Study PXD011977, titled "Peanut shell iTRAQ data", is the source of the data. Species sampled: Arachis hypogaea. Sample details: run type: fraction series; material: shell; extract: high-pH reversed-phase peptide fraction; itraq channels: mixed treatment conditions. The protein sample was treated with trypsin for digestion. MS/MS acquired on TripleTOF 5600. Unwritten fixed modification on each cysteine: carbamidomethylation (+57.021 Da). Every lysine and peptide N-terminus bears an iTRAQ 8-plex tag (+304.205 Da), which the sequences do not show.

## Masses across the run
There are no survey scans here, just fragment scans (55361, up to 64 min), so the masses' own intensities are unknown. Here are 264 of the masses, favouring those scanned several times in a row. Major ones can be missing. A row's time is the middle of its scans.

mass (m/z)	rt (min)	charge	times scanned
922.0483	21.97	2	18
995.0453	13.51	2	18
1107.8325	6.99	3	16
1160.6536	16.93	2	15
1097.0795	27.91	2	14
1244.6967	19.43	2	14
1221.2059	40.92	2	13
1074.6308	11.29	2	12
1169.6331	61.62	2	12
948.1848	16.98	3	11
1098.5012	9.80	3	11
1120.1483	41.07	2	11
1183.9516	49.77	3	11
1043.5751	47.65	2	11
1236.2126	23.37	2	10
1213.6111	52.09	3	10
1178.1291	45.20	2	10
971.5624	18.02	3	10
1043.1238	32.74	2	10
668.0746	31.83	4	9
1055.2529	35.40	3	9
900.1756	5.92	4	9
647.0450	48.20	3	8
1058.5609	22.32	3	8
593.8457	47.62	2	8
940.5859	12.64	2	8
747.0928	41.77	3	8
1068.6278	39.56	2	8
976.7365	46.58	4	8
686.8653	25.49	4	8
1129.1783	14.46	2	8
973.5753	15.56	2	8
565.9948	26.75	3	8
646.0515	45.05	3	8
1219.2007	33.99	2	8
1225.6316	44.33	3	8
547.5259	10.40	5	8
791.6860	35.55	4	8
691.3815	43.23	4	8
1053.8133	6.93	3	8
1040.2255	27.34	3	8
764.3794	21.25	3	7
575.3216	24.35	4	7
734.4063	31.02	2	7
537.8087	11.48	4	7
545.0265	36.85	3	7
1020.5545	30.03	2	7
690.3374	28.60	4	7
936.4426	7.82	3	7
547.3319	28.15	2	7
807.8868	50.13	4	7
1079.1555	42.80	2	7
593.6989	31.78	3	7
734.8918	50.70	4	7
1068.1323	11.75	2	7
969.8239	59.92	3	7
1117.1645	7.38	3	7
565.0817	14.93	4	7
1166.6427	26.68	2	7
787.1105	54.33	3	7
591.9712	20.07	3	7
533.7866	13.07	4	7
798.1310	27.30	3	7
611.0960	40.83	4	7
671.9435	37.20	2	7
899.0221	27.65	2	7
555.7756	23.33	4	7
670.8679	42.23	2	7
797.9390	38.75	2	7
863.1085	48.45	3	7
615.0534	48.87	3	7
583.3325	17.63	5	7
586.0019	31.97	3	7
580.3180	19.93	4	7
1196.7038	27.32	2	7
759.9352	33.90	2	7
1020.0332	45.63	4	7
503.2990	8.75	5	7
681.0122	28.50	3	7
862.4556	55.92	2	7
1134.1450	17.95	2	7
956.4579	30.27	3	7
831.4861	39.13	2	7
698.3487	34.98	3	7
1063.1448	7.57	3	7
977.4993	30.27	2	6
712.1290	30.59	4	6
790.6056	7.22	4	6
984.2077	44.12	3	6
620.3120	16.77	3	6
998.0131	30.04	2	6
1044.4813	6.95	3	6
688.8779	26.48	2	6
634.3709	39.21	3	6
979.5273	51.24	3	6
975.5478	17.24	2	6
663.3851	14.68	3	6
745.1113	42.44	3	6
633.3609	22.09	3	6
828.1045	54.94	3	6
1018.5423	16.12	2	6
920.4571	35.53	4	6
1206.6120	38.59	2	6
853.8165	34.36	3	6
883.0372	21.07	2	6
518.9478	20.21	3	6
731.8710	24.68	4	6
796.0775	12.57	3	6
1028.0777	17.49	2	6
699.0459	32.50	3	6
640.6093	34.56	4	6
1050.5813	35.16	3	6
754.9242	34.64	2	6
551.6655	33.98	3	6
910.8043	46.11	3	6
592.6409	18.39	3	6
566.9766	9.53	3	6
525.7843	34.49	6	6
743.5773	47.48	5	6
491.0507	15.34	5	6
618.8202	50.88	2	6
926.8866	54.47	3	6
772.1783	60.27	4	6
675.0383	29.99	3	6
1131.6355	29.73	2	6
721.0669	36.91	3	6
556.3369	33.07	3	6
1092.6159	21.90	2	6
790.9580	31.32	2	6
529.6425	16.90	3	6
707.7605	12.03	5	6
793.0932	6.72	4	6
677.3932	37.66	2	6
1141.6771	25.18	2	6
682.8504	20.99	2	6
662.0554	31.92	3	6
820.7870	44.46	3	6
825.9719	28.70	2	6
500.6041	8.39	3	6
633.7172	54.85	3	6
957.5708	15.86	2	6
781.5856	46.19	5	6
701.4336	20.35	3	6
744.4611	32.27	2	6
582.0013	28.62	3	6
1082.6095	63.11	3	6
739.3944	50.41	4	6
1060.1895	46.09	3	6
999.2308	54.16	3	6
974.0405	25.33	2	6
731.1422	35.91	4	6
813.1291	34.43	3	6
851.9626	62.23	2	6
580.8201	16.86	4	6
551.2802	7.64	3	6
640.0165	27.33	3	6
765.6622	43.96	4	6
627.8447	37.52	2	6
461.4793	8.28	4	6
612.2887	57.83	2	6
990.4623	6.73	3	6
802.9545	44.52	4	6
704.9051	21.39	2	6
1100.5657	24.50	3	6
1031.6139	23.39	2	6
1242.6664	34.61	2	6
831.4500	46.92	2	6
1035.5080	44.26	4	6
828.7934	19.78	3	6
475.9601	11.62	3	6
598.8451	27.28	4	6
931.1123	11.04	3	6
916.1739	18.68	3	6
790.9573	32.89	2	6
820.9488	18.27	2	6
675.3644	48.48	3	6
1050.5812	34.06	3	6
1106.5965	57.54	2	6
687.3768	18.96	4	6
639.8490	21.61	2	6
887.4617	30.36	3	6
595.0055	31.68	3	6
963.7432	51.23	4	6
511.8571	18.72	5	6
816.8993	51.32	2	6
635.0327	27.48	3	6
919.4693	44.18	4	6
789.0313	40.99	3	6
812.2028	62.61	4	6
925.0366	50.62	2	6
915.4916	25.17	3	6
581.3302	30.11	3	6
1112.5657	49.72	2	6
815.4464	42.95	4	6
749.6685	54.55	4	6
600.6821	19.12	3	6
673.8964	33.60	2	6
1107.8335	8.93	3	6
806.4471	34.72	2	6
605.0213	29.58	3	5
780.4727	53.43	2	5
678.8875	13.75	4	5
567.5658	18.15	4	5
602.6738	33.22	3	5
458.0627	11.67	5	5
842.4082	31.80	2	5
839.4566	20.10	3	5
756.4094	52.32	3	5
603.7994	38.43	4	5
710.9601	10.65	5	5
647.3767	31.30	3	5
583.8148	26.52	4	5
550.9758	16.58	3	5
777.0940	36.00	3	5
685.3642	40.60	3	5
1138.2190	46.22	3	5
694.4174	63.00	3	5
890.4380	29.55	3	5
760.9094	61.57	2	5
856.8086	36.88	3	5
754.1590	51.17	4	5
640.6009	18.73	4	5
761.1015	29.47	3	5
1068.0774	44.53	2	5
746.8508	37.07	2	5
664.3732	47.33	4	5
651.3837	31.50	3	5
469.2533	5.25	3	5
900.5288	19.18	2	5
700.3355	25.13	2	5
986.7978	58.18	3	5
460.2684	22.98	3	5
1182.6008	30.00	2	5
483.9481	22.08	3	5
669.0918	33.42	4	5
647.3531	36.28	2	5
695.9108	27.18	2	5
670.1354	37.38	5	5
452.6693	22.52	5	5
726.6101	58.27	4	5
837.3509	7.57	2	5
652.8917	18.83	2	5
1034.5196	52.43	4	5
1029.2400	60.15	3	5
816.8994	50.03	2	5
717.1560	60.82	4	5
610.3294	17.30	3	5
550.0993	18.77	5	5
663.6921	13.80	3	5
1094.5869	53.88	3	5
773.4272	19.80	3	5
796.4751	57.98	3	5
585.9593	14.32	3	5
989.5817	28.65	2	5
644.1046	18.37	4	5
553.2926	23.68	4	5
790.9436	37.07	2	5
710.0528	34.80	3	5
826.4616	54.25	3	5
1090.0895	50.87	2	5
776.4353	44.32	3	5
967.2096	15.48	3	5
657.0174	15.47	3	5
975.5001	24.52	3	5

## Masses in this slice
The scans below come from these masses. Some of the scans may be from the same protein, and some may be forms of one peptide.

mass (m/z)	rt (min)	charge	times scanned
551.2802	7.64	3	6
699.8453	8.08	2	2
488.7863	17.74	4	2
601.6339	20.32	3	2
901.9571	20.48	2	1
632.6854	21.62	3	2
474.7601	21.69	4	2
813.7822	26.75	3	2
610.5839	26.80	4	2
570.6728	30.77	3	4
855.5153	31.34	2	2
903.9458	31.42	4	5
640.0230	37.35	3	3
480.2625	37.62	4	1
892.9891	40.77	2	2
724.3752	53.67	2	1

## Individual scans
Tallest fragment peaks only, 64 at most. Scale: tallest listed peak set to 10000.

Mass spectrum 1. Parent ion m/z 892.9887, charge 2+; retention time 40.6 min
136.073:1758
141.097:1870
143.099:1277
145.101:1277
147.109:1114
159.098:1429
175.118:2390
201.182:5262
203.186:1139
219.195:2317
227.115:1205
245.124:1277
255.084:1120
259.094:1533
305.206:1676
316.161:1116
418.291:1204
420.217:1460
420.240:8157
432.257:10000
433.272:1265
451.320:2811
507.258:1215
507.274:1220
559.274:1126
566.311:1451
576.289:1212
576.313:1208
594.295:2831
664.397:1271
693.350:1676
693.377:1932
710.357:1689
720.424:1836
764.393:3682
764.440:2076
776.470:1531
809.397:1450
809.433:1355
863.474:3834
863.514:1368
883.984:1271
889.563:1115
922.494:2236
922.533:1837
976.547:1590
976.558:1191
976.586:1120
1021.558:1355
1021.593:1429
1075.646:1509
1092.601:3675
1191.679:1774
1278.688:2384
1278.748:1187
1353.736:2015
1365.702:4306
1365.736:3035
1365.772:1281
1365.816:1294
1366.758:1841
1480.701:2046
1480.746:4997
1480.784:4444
Ion assignments:
- y1, 175.118
- y4, 432.257
- y6, 710.357
- y8, 922.494
- y9, 1021.558
- y10, 1092.601
- y11, 1191.679
- y12, 1278.688
- y13, 1365.736
- b1, 420.240
- b2, 507.274
- b3, 594.295
- b4, 693.377
- b6, 863.474
- b7, 976.558
- b8, 1075.646
- b10, 1353.736
- y2-NH3, 245.124
- y3-NH3, 316.161
- b3-H2O, 576.289
- a3, 566.311
- prec-H2O^2+, 883.984
- Y immonium, 136.073
Call: DSSVAVIVYDVASR - 99%

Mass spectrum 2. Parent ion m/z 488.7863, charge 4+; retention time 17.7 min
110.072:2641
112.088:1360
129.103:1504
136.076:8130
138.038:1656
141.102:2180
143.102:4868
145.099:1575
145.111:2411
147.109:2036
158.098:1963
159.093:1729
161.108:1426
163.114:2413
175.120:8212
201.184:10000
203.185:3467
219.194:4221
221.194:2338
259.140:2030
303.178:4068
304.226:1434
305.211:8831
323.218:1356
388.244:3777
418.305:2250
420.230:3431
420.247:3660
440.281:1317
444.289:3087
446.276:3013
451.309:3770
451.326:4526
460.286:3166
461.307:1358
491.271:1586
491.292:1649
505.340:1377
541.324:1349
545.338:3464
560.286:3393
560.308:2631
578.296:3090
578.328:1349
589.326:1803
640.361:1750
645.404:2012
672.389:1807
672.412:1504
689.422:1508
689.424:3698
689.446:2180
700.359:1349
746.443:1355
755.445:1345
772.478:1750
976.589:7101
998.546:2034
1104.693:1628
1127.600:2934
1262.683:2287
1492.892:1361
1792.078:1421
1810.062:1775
Ion assignments:
- y1, 175.120
- y4, 460.286
- y5, 589.326
- y10^2+, 746.443
- b1, 461.307
- b3, 689.424
- b7, 1492.892
- y2-NH3, 259.140
- y6-H2O, 700.359
- b3-NH3, 672.389
- b4-NH3, 1104.693
- prec^2+, 976.589
- whole tag, 305.211
Call: RLDKLEEAITR - 98%

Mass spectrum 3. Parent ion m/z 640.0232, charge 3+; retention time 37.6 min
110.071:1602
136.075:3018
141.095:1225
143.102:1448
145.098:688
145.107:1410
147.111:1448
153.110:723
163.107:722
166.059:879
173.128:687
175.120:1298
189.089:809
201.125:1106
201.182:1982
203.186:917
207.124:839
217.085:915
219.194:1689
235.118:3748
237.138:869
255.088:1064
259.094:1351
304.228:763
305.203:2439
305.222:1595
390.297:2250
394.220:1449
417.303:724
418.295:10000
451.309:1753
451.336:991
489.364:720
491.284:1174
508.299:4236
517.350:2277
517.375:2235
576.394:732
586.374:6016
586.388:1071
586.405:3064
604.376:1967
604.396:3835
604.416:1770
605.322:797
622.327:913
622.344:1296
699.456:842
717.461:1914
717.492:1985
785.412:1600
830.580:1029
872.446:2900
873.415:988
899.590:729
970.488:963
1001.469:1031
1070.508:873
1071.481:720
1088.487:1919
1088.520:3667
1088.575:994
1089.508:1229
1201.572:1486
Ion assignments:
- y1, 175.120
- y4, 508.299
- y5, 622.344
- y6, 785.412
- y7, 872.446
- y8, 1001.469
- y9, 1088.520
- b1, 418.295
- b2, 517.375
- b3, 604.396
- b4, 717.492
- b5, 830.580
- y3-NH3, 394.220
- y4-NH3, 491.284
- y5-NH3, 605.322
- y9-H2O, 1070.508
- y9-NH3, 1071.481
- b3-H2O, 586.388
- b6-H2O, 899.590
- a1, 390.297
- a2, 489.364
- a3, 576.394
- int(SL-CO), 173.128
- int(SE-CO), 189.089
- int(SL), 201.125
- int(PH-CO), 207.124
- int(SE), 217.085
- int(PH), 235.118
- int(HV), 237.138
- H immonium, 110.071
- Y immonium, 136.075
Call: IVSLLSESYNPHVR - 99%

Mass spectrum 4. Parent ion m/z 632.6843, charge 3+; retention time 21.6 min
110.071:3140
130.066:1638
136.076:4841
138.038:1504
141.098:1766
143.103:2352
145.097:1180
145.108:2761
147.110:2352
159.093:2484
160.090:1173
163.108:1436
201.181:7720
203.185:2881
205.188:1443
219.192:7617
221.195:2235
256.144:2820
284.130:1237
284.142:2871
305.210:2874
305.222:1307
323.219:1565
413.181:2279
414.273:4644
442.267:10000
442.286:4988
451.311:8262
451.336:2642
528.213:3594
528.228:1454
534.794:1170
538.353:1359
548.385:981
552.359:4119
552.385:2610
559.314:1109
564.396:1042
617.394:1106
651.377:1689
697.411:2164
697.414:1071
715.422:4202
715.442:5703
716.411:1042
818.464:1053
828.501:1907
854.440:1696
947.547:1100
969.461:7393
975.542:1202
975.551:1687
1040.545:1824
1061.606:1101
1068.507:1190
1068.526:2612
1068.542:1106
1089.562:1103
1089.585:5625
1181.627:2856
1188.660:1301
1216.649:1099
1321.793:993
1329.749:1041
Ion assignments:
- y1, 451.311
- y2, 552.359
- y3, 715.422
- y4, 828.501
- b1, 442.267
- b4, 854.440
- b5, 969.461
- b6, 1068.542
- b7, 1181.627
- y3-H2O, 697.414
- a1, 414.273
- a3, 697.411
- H immonium, 110.071
- Y immonium, 136.076
- W immonium, 159.093
- whole tag, 305.210
Call: HPWEDVLYTK - 99%

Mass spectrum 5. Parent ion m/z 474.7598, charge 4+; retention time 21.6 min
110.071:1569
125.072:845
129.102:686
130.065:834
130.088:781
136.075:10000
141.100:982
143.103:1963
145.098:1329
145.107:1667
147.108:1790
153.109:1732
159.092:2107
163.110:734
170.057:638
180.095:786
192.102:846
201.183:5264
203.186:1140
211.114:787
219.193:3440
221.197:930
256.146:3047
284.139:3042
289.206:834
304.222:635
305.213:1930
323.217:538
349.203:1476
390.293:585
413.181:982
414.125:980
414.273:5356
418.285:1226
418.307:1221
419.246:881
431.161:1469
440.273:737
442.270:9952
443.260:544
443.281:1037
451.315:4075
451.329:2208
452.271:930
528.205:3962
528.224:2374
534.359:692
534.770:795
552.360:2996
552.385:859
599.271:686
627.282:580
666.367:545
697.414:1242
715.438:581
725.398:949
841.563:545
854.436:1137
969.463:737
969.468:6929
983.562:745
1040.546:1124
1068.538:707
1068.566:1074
Same neutral mass as scan 4, at another charge and at about the same time. Recurring here: that scan's b1, b4, b5, b6, y1, y2 and y3.
Ion assignments:
- y1, 451.315
- y2, 552.360
- y3, 715.438
- b1, 442.270
- b3, 725.398
- b4, 854.436
- b5, 969.468
- b6, 1068.538
- b6^2+, 534.770
- y2-H2O, 534.359
- a1, 414.273
- a3, 697.414
- a6, 1040.546
- int(PW), 284.139
- int(PWE), 413.181
- int(PWED), 528.205
- H immonium, 110.071
- Y immonium, 136.075
- W immonium, 159.092
- whole tag, 305.213
Call: HPWEDVLYTK - 99%

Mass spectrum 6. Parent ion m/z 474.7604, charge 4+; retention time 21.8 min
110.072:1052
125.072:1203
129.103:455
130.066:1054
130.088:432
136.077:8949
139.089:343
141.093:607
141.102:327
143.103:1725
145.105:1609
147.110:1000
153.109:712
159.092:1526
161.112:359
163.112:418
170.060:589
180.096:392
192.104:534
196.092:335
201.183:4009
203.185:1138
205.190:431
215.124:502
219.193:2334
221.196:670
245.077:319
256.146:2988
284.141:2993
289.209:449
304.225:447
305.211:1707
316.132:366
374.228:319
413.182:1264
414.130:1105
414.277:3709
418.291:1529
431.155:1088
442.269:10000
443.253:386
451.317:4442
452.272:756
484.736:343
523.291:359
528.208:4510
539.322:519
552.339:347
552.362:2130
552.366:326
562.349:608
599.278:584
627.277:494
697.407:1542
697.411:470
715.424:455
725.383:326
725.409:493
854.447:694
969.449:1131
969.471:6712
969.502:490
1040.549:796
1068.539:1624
The same precursor as scan 5 and at about the same time. Recurring here: that scan's b1, b3, b4, b5, b6, y1, y2 and y3.
Ion assignments:
- y1, 451.317
- y2, 552.366
- y3, 715.424
- b1, 442.269
- b2, 539.322
- b3, 725.409
- b4, 854.447
- b5, 969.471
- b6, 1068.539
- y3-H2O, 697.411
- a1, 414.277
- a3, 697.407
- a6, 1040.549
- int(ED), 245.077
- int(PW-CO), 256.146
- int(PW), 284.141
- int(PWE), 413.182
- int(WED), 431.155
- int(PWED), 528.208
- int(PWEDV), 627.277
- H immonium, 110.072
- Y immonium, 136.077
- W immonium, 159.092
- whole tag, 305.211
Call: HPWEDVLYTK - 99%

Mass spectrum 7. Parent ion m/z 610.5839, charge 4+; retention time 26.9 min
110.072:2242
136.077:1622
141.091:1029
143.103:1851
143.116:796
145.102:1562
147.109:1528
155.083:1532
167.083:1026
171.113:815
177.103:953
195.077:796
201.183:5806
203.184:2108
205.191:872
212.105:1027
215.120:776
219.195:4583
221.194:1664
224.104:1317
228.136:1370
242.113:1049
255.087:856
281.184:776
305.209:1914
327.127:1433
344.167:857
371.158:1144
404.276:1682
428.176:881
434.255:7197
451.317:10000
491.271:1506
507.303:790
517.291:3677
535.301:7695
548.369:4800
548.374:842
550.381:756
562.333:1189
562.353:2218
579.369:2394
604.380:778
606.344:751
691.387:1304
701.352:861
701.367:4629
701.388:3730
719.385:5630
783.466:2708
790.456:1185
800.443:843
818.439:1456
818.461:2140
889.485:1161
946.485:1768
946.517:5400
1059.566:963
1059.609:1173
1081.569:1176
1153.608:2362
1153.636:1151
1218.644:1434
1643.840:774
Ion assignments:
- y1, 451.317
- y2, 579.369
- y4, 783.466
- y8, 1153.608
- b1, 434.255
- b2, 535.301
- b4, 719.385
- b5, 818.461
- b6, 889.485
- b7, 946.517
- b8, 1059.609
- y2-NH3, 562.353
- y6-H2O^2+, 491.271
- b2-H2O, 517.291
- b4-H2O, 701.367
- b5-H2O, 800.443
- a2, 507.303
- a4, 691.387
- a5, 790.456
- prec-NH3^4+, 606.344
- int(VA-CO), 143.116
- int(VA), 171.113
- int(PGS-H2O), 224.104
- int(PGS), 242.113
- int(PGSEG), 428.176
- whole tag, 305.209
Call: ETPSVAGIINPGSEGFQK - 99%

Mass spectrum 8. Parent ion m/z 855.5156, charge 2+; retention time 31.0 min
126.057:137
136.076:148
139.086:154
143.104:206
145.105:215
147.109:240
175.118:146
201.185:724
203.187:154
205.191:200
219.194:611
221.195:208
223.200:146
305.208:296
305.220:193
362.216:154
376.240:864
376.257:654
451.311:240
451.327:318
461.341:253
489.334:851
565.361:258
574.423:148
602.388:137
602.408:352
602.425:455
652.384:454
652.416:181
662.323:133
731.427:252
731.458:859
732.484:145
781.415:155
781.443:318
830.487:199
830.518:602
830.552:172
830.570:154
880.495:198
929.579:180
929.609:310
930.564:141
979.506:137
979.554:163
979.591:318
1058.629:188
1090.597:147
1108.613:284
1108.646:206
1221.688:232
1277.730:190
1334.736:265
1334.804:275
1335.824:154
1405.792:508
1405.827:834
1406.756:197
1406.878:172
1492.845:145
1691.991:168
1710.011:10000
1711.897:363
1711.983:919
Ion assignments:
- y1, 451.311
- y3, 565.361
- y4, 652.384
- y5, 781.443
- y6, 880.495
- y7, 979.591
- y8, 1108.613
- y9, 1221.688
- y10, 1334.804
- b1, 376.257
- b2, 489.334
- b3, 602.425
- b4, 731.458
- b5, 830.518
- b6, 929.609
- b7, 1058.629
- y8-H2O, 1090.597
- a2, 461.341
- a3, 574.423
Call: ALLEVVESGGK - 99%

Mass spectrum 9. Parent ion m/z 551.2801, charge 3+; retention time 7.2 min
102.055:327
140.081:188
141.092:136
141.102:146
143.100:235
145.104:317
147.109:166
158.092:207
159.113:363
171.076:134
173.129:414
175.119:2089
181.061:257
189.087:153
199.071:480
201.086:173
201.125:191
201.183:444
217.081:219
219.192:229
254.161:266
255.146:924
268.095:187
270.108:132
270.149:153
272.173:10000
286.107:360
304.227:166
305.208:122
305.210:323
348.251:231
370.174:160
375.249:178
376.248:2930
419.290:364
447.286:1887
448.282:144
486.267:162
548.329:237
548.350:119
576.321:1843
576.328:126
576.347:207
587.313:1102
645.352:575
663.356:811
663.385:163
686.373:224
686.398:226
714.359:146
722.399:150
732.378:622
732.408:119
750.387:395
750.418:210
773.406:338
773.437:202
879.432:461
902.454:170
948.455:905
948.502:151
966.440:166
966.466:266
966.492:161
Ion assignments:
- y1, 175.119
- y2, 272.173
- y4, 486.267
- y5, 587.313
- y6, 686.373
- y7, 773.406
- y8, 902.454
- b1, 376.248
- b2, 447.286
- b3, 576.328
- b4, 663.356
- b5, 750.387
- b6, 879.432
- b7, 966.466
- y1-NH3, 158.092
- y2-H2O, 254.161
- y2-NH3, 255.146
- y3-NH3, 370.174
- b4-H2O, 645.352
- b5-H2O, 732.378
- b7-H2O, 948.455
- a1, 348.251
- a2, 419.290
- a3, 548.329
- a5, 722.399
- int(VT-CO), 173.129
- int(ES-CO), 189.087
- int(ES-H2O), 199.071
- int(AE), 201.086
- int(VT), 201.125
- int(ES), 217.081
- E immonium, 102.055
- whole tag, 305.210
Call: AAESSESVTVDPR - 99%

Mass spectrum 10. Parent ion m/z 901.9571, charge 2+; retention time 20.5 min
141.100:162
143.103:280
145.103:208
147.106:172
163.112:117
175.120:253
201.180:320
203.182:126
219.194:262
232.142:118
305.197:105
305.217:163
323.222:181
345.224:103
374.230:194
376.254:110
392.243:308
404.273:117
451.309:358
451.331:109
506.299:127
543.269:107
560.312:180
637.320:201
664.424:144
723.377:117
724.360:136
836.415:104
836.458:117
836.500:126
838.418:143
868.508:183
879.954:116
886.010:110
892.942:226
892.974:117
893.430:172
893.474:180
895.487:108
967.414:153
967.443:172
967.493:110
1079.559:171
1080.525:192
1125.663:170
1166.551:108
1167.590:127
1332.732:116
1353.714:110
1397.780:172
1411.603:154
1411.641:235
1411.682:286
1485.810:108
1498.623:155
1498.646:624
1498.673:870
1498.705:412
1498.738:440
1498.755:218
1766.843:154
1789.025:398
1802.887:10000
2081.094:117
Ion assignments:
- y1, 175.120
- y5, 560.312
- y6, 723.377
- y7, 836.458
- y9, 1079.559
- y13, 1411.682
- b1, 392.243
- b4, 637.320
- b5, 724.360
- b7, 967.443
- b8, 1080.525
- prec-H2O^2+, 892.942
- prec-NH3^2+, 893.430
- prec, 1802.887
Call: SGGMSNELYNSIAR - 90%

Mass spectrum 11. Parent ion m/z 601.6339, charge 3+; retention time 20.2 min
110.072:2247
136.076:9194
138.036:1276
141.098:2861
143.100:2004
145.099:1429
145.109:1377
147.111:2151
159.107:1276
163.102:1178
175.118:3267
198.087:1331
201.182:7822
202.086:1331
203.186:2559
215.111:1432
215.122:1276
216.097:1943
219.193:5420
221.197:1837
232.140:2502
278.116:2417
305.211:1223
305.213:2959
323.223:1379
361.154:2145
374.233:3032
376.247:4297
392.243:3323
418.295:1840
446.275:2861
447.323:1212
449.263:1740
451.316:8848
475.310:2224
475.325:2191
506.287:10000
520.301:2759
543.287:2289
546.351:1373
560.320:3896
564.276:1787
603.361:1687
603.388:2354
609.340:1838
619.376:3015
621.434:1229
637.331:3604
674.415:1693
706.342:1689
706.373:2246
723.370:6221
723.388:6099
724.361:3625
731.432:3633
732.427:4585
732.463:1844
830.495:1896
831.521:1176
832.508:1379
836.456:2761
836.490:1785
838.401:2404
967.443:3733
The same neutral mass as scan 10, in a different charge state and at about the same time. The peaks in common include scan 10's b1, b4, b5, b7, y1, y5, y6 and y7.
Ion assignments:
- y1, 175.118
- y4, 446.275
- y5, 560.320
- y6, 723.370
- y7, 836.456
- y13^2+, 706.342
- b1, 392.243
- b2, 449.263
- b3, 506.287
- b4, 637.331
- b5, 724.361
- b6, 838.401
- b7, 967.443
- y4-NH3^2+, 215.122
- y5-NH3, 543.287
- Y immonium, 136.076
- whole tag, 305.211
Call: SGGMSNELYNSIAR - 99%

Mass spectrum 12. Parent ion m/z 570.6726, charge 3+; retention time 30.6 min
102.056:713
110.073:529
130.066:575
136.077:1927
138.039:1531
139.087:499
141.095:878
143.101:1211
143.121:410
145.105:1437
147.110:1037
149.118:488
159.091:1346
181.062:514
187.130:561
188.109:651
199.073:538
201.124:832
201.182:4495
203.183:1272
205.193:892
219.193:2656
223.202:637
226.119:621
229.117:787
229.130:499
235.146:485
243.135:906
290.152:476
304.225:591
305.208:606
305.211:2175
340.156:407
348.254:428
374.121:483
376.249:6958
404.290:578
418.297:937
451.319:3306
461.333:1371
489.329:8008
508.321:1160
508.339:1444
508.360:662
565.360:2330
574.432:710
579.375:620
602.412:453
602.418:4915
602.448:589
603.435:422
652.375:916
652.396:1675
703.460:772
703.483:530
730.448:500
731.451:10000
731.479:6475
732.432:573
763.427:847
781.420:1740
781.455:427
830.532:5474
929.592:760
Same neutral mass as scan 8, in a different charge state and at about the same time. Recurring here: scan 8's b2, b3, b4, b5, b6, y1, y3 and y4.
Ion assignments:
- y1, 451.319
- y2, 508.339
- y3, 565.360
- y4, 652.396
- y5, 781.420
- b1, 376.249
- b2, 489.329
- b3, 602.418
- b4, 731.451
- b5, 830.532
- b6, 929.592
- y5-H2O, 763.427
- a1, 348.254
- a2, 461.333
- a3, 574.432
- a4, 703.460
- int(EV-CO), 201.124
- int(EV), 229.117
- int(LE), 243.135
- E immonium, 102.056
- whole tag, 305.211
Call: ALLEVVESGGK - 99%

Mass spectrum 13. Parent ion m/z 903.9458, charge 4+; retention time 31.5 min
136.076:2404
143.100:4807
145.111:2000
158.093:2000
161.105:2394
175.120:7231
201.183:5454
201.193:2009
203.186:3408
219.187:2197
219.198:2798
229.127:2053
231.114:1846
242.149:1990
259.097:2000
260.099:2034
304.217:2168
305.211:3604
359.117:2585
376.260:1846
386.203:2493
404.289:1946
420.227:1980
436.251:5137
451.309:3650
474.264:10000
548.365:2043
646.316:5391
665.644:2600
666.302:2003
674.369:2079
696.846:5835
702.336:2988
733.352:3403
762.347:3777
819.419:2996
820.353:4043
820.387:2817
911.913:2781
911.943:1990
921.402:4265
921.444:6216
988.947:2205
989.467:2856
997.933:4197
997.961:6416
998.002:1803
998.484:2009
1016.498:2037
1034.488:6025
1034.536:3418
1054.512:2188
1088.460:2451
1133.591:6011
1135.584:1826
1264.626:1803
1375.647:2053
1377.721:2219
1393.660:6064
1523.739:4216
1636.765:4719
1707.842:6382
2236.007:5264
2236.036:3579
Ion assignments:
- y1, 175.120
- y4, 474.264
- y6, 646.316
- y7, 733.352
- y8, 820.387
- y9, 921.444
- y10, 1034.536
- y11, 1133.591
- y12, 1264.626
- y13, 1377.721
- b1, 436.251
- b10^2+, 696.846
- b11, 1523.739
- b11^2+, 762.347
- b13, 1707.842
- y1-NH3, 158.093
- y3-NH3, 386.203
- y4-NH3^2+, 229.127
- y10-H2O, 1016.498
- b10-NH3, 1375.647
- b16-NH3^2+, 988.947
- a3, 674.369
Call: MHEGRPHAGDMIANGDIQLMVITSSGDALDR via the M+1 peak - 90%

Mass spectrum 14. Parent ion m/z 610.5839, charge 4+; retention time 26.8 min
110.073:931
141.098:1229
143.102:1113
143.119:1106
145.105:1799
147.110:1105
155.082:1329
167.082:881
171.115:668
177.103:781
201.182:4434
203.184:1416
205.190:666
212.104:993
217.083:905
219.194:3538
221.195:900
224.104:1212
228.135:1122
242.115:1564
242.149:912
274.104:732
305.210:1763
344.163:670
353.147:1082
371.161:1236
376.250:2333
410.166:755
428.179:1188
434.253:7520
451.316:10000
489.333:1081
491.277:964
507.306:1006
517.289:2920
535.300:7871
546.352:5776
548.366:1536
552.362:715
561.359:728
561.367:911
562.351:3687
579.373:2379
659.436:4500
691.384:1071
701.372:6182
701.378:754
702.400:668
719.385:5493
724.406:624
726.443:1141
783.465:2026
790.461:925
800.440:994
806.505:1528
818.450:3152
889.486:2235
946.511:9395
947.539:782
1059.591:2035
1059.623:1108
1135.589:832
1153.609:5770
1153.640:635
Same precursor as scan 7 and at about the same time. The peaks in common include scan 7's b5, b6, b7, b8, y1, y2, y4 and y8.
Ion assignments:
- y1, 451.316
- y2, 579.373
- y3, 726.443
- y4, 783.465
- y8, 1153.609
- b1, 434.253
- b2, 535.300
- b4, 719.385
- b5, 818.450
- b6, 889.486
- b7, 946.511
- b8, 1059.591
- y2-H2O, 561.367
- y2-NH3, 562.351
- y8-H2O, 1135.589
- b2-H2O, 517.289
- b4-H2O, 701.378
- b5-H2O, 800.440
- a2, 507.306
- a4, 691.384
- a5, 790.461
- int(PG), 155.082
- int(SE), 217.083
- int(IN), 228.135
- int(AGI), 242.149
- int(GSE), 274.104
- whole tag, 305.210
Call: ETPSVAGIINPGSEGFQK - 99%

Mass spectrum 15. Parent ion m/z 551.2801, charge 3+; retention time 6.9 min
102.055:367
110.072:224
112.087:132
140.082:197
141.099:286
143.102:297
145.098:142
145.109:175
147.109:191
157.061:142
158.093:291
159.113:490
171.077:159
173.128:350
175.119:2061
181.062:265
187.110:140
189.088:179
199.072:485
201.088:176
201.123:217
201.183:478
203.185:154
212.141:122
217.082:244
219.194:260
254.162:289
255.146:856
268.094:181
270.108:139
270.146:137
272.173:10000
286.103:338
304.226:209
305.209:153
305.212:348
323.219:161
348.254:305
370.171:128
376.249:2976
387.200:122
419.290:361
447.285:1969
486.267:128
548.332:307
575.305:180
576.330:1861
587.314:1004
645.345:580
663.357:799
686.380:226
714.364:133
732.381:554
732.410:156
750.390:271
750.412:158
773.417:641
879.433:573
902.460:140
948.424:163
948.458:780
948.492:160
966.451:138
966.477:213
Same precursor as scan 9 and at about the same time. Shared peaks include scan 9's b7, y1, y2, y4, y5, y6, y7 and y8.
Ion assignments:
- y1, 175.119
- y2, 272.173
- y3, 387.200
- y4, 486.267
- y5, 587.314
- y6, 686.380
- y7, 773.417
- y8, 902.460
- b1, 376.249
- b2, 447.285
- b3, 576.330
- b4, 663.357
- b5, 750.390
- b6, 879.433
- b7, 966.477
- y1-NH3, 158.093
- y2-H2O, 254.162
- y2-NH3, 255.146
- y3-NH3, 370.171
- b4-H2O, 645.345
- b5-H2O, 732.381
- b7-H2O, 948.458
- a1, 348.254
- a2, 419.290
- a3, 548.332
- int(SV-CO), 159.113
- int(VT-CO), 173.128
- int(SV), 187.110
- int(ES-CO), 189.088
- int(ES-H2O), 199.072
- int(AE), 201.088
- int(VT), 201.123
- int(ES), 217.082
- E immonium, 102.055
- R-NH3 immonium, 112.087
- whole tag, 305.212
Call: AAESSESVTVDPR - 99%

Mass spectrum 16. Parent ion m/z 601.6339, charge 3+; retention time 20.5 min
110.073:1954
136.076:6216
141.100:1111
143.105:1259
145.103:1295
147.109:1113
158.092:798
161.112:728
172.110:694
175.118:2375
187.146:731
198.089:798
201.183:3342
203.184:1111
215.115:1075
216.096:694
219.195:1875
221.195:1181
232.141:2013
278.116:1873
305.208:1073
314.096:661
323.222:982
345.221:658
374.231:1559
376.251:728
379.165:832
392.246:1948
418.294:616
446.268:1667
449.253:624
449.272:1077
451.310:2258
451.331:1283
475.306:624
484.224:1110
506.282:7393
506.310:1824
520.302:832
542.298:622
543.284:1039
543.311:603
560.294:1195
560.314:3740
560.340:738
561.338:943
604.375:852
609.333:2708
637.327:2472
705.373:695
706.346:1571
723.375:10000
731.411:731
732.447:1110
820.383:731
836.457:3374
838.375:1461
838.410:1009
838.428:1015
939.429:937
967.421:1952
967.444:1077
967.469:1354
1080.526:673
The same precursor as scan 11 and at about the same time. Recurring here: scan 11's b6, b7, y1, y4, y5, y6, y7 and y13^2+.
Ion assignments:
- y1, 175.118
- y4, 446.268
- y5, 560.314
- y6, 723.375
- y7, 836.457
- y13^2+, 706.346
- b1, 392.246
- b2, 449.272
- b3, 506.282
- b4, 637.327
- b6, 838.410
- b7, 967.444
- b8, 1080.526
- y1-NH3, 158.092
- y5-H2O, 542.298
- y5-NH3, 543.284
- y6-H2O, 705.373
- b6-H2O, 820.383
- a4, 609.333
- Y immonium, 136.076
Call: SGGMSNELYNSIAR - 99%

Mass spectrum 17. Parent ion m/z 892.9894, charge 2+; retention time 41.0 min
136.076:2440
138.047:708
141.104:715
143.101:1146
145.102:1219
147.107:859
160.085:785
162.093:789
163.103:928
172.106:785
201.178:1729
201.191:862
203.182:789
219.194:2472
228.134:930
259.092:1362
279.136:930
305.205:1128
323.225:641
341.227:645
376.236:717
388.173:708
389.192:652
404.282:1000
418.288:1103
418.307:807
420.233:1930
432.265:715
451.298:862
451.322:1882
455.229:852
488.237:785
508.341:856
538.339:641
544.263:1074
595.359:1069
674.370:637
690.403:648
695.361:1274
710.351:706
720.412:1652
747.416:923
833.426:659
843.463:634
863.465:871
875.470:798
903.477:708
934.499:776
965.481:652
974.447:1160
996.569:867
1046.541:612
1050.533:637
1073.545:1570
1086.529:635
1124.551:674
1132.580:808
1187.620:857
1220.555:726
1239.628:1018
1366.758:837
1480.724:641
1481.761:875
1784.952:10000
Same precursor as scan 1 and at about the same time. Recurring here: scan 1's b1, b6, y4 and y6.
Ion assignments:
- y4, 432.265
- y6, 710.351
- b1, 420.233
- b6, 863.465
- y13-H2O^2+, 674.370
- Y immonium, 136.076
Call: DSSVAVIVYDVASR - 75%

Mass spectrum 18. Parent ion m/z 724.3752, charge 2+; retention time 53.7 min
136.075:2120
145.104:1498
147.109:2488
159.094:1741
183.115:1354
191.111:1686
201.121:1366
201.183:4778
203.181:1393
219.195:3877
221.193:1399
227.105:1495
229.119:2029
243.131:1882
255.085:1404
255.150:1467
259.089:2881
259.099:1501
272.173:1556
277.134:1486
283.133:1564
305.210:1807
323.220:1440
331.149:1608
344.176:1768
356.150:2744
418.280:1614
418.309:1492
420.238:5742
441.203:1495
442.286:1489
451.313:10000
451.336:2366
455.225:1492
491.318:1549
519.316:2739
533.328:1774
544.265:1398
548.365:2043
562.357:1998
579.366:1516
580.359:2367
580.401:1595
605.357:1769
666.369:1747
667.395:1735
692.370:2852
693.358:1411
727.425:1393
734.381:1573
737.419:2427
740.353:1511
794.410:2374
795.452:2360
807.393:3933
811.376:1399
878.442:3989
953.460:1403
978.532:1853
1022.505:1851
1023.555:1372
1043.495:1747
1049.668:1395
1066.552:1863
Ion assignments: -
Call: unidentified

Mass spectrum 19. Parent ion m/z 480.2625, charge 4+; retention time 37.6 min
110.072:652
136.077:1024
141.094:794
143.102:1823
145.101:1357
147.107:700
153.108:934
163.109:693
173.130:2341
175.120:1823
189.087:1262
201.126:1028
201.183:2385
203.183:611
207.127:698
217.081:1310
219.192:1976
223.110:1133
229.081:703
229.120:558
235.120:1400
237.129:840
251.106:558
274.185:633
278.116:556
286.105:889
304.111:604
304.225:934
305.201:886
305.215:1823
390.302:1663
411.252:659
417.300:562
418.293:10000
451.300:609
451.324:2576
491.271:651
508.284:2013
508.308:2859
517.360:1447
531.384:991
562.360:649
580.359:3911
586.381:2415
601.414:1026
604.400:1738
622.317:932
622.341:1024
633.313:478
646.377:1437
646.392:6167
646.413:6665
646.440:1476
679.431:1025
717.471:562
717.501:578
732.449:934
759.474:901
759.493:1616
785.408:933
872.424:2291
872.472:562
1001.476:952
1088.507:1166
The same neutral mass as scan 3, in a different charge state and at about the same time. The peaks in common include that scan's b1, b3, y1, y4, y5, y6, y8 and y9.
Ion assignments:
- y1, 175.120
- y2, 274.185
- y3, 411.252
- y4, 508.308
- y5, 622.341
- y6, 785.408
- y7, 872.424
- y8, 1001.476
- y9, 1088.507
- b1, 418.293
- b2, 517.360
- b3, 604.400
- b4, 717.471
- b13^2+, 872.472
- y4-NH3, 491.271
- b3-H2O, 586.381
- a1, 390.302
- int(SES-H2O), 286.105
- int(SES), 304.111
- H immonium, 110.072
- Y immonium, 136.077
Call: IVSLLSESYNPHVR - 99%

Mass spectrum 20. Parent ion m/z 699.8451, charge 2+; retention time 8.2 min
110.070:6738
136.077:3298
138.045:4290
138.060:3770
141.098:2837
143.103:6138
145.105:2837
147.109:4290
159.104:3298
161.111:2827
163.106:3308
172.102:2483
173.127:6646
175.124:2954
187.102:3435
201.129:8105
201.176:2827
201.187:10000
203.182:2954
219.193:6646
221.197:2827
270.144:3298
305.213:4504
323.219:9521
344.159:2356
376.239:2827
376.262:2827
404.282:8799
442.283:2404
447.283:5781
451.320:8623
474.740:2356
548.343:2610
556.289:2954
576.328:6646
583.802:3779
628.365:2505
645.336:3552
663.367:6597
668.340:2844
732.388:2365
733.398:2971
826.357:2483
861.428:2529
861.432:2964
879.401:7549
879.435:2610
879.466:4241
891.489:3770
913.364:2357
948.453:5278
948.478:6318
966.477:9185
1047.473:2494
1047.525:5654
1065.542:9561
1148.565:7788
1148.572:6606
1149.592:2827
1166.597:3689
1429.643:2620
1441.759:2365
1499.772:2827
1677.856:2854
Relative to scan 9, the neutral mass is about 253.14 Da lighter. Shared peaks include that scan's b2, b3, b4, b6 and b7.
Ion assignments:
- b2, 447.283
- b3, 576.328
- b4, 663.367
- b6, 879.435
- b7, 966.477
- b8, 1065.542
- b9, 1166.597
- b5-H2O, 732.388
- b6-H2O, 861.428
- b7-H2O, 948.453
- b8-H2O, 1047.525
- b9-H2O, 1148.572
- a3, 548.343
- whole tag, 305.213
Call: AAESSESVTVD - 99%

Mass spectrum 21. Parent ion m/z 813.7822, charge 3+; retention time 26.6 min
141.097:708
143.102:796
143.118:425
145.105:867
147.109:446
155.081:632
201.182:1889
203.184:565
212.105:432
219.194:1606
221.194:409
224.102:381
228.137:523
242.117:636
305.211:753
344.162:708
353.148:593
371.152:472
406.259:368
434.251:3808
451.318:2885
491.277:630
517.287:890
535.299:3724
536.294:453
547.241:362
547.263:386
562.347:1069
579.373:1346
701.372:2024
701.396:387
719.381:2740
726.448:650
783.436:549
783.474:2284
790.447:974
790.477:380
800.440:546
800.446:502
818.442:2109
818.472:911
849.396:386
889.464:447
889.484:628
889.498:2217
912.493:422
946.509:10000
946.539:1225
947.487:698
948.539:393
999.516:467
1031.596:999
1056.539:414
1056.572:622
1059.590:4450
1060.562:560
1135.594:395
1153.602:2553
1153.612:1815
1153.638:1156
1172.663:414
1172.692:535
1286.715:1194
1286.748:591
Same neutral mass as scan 7, at another charge and at about the same time. Recurring here: scan 7's b4, b6, b7, b8, y1, y2, y4 and y8.
Ion assignments:
- y1, 451.318
- y2, 579.373
- y3, 726.448
- y4, 783.474
- y5, 912.493
- y6, 999.516
- y7, 1056.572
- y8, 1153.612
- b1, 434.251
- b2, 535.299
- b4, 719.381
- b5, 818.442
- b6, 889.498
- b7, 946.509
- b8, 1059.590
- b9, 1172.692
- b10, 1286.715
- y2-NH3, 562.347
- y6-H2O^2+, 491.277
- y8-H2O, 1135.594
- b2-H2O, 517.287
- b4-H2O, 701.372
- b5-H2O, 800.446
- a1, 406.259
- a8, 1031.596
- int(PG), 155.081
- int(PGSE), 371.152
- whole tag, 305.211
Call: ETPSVAGIINPGSEGFQK - 99%

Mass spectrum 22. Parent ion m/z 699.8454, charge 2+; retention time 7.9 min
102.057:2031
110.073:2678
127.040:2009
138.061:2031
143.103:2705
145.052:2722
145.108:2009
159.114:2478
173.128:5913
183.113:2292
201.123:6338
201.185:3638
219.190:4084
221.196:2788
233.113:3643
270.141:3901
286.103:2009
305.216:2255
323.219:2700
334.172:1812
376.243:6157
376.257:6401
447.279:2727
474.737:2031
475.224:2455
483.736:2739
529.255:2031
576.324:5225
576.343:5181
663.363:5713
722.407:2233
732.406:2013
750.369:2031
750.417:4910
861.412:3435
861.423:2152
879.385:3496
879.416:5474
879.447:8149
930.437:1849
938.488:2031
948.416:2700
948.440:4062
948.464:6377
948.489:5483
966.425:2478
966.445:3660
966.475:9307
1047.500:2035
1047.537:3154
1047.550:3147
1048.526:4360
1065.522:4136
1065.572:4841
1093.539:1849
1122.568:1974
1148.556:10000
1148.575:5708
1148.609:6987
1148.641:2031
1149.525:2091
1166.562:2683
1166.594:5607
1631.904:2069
Same precursor as scan 20 and at about the same time. Recurring here: scan 20's b2, b3, b4, b6, b7, b8 and b9.
Ion assignments:
- y2, 233.113
- b1, 376.243
- b2, 447.279
- b3, 576.324
- b4, 663.363
- b6, 879.447
- b7, 966.475
- b8, 1065.522
- b9, 1166.594
- b6-H2O, 861.423
- b7-H2O, 948.464
- b8-H2O, 1047.537
- b9-H2O, 1148.575
- E immonium, 102.057
Call: AAESSESVTVD - 99%

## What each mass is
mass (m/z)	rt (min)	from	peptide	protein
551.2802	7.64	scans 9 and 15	AAESSESVTVDPR	26S proteasome non-ATPase regulatory subunit 1 homolog (A0A444ZUD7)
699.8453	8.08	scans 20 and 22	AAESSESVTVD	26S proteasome non-ATPase regulatory subunit 1 homolog (A0A444ZUD7)
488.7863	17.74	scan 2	RLDKLEEAITR	26S proteasome non-ATPase regulatory subunit 1 homolog (A0A444ZUD7)
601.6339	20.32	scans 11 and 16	SGGMSNELYNSIAR	ATP citrate synthase (A0A445AWL1)
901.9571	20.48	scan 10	SGGMSNELYNSIAR	ATP citrate synthase (A0A445AWL1)
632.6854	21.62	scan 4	HPWEDVLYTK	ATP citrate synthase (A0A445AWL1)
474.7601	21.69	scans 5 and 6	HPWEDVLYTK	ATP citrate synthase (A0A445AWL1)
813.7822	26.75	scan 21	ETPSVAGIINPGSEGFQK	ATP citrate synthase (A0A445AWL1)
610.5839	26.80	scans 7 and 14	ETPSVAGIINPGSEGFQK	ATP citrate synthase (A0A445AWL1)
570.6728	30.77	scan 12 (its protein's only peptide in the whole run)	ALLEVVESGGK	Proteasome subunit alpha type (A0A445EUM0) (rests on one peptide)
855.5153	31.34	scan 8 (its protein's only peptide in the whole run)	ALLEVVESGGK	Proteasome subunit alpha type (A0A445EUM0) (rests on one peptide)
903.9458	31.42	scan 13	MHEGRPHAGDMIANGDIQLMVITSSGDALDR via the M+1 peak	Carbamoyl phosphate synthase arginine-specific large chain, chloroplastic (A0A445BW99)
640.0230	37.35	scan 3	IVSLLSESYNPHVR	26S proteasome non-ATPase regulatory subunit 1 homolog (A0A444ZUD7)
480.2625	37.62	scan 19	IVSLLSESYNPHVR	26S proteasome non-ATPase regulatory subunit 1 homolog (A0A444ZUD7)
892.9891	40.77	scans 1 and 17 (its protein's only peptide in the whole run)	DSSVAVIVYDVASR	Ras-related protein (A0A445ES73) (rests on one peptide)
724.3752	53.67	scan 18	unknown	-

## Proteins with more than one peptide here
- Scans 2, 3, 9, 15, 19, 20 and 22: 4 peptides of 26S proteasome non-ATPase regulatory subunit 1 homolog (Ahy_B03g062436, A0A444ZUD7). These scans cover residues 146-158, 188-198 and 675-688 of its 1027 residues.
- Scans 4, 5, 6, 7, 10, 11, 14, 16 and 21: 3 peptides of ATP citrate synthase (Ahy_B01g055527, A0A445AWL1). These scans cover residues 63-80, 203-216 and 626-635 of its 635 residues.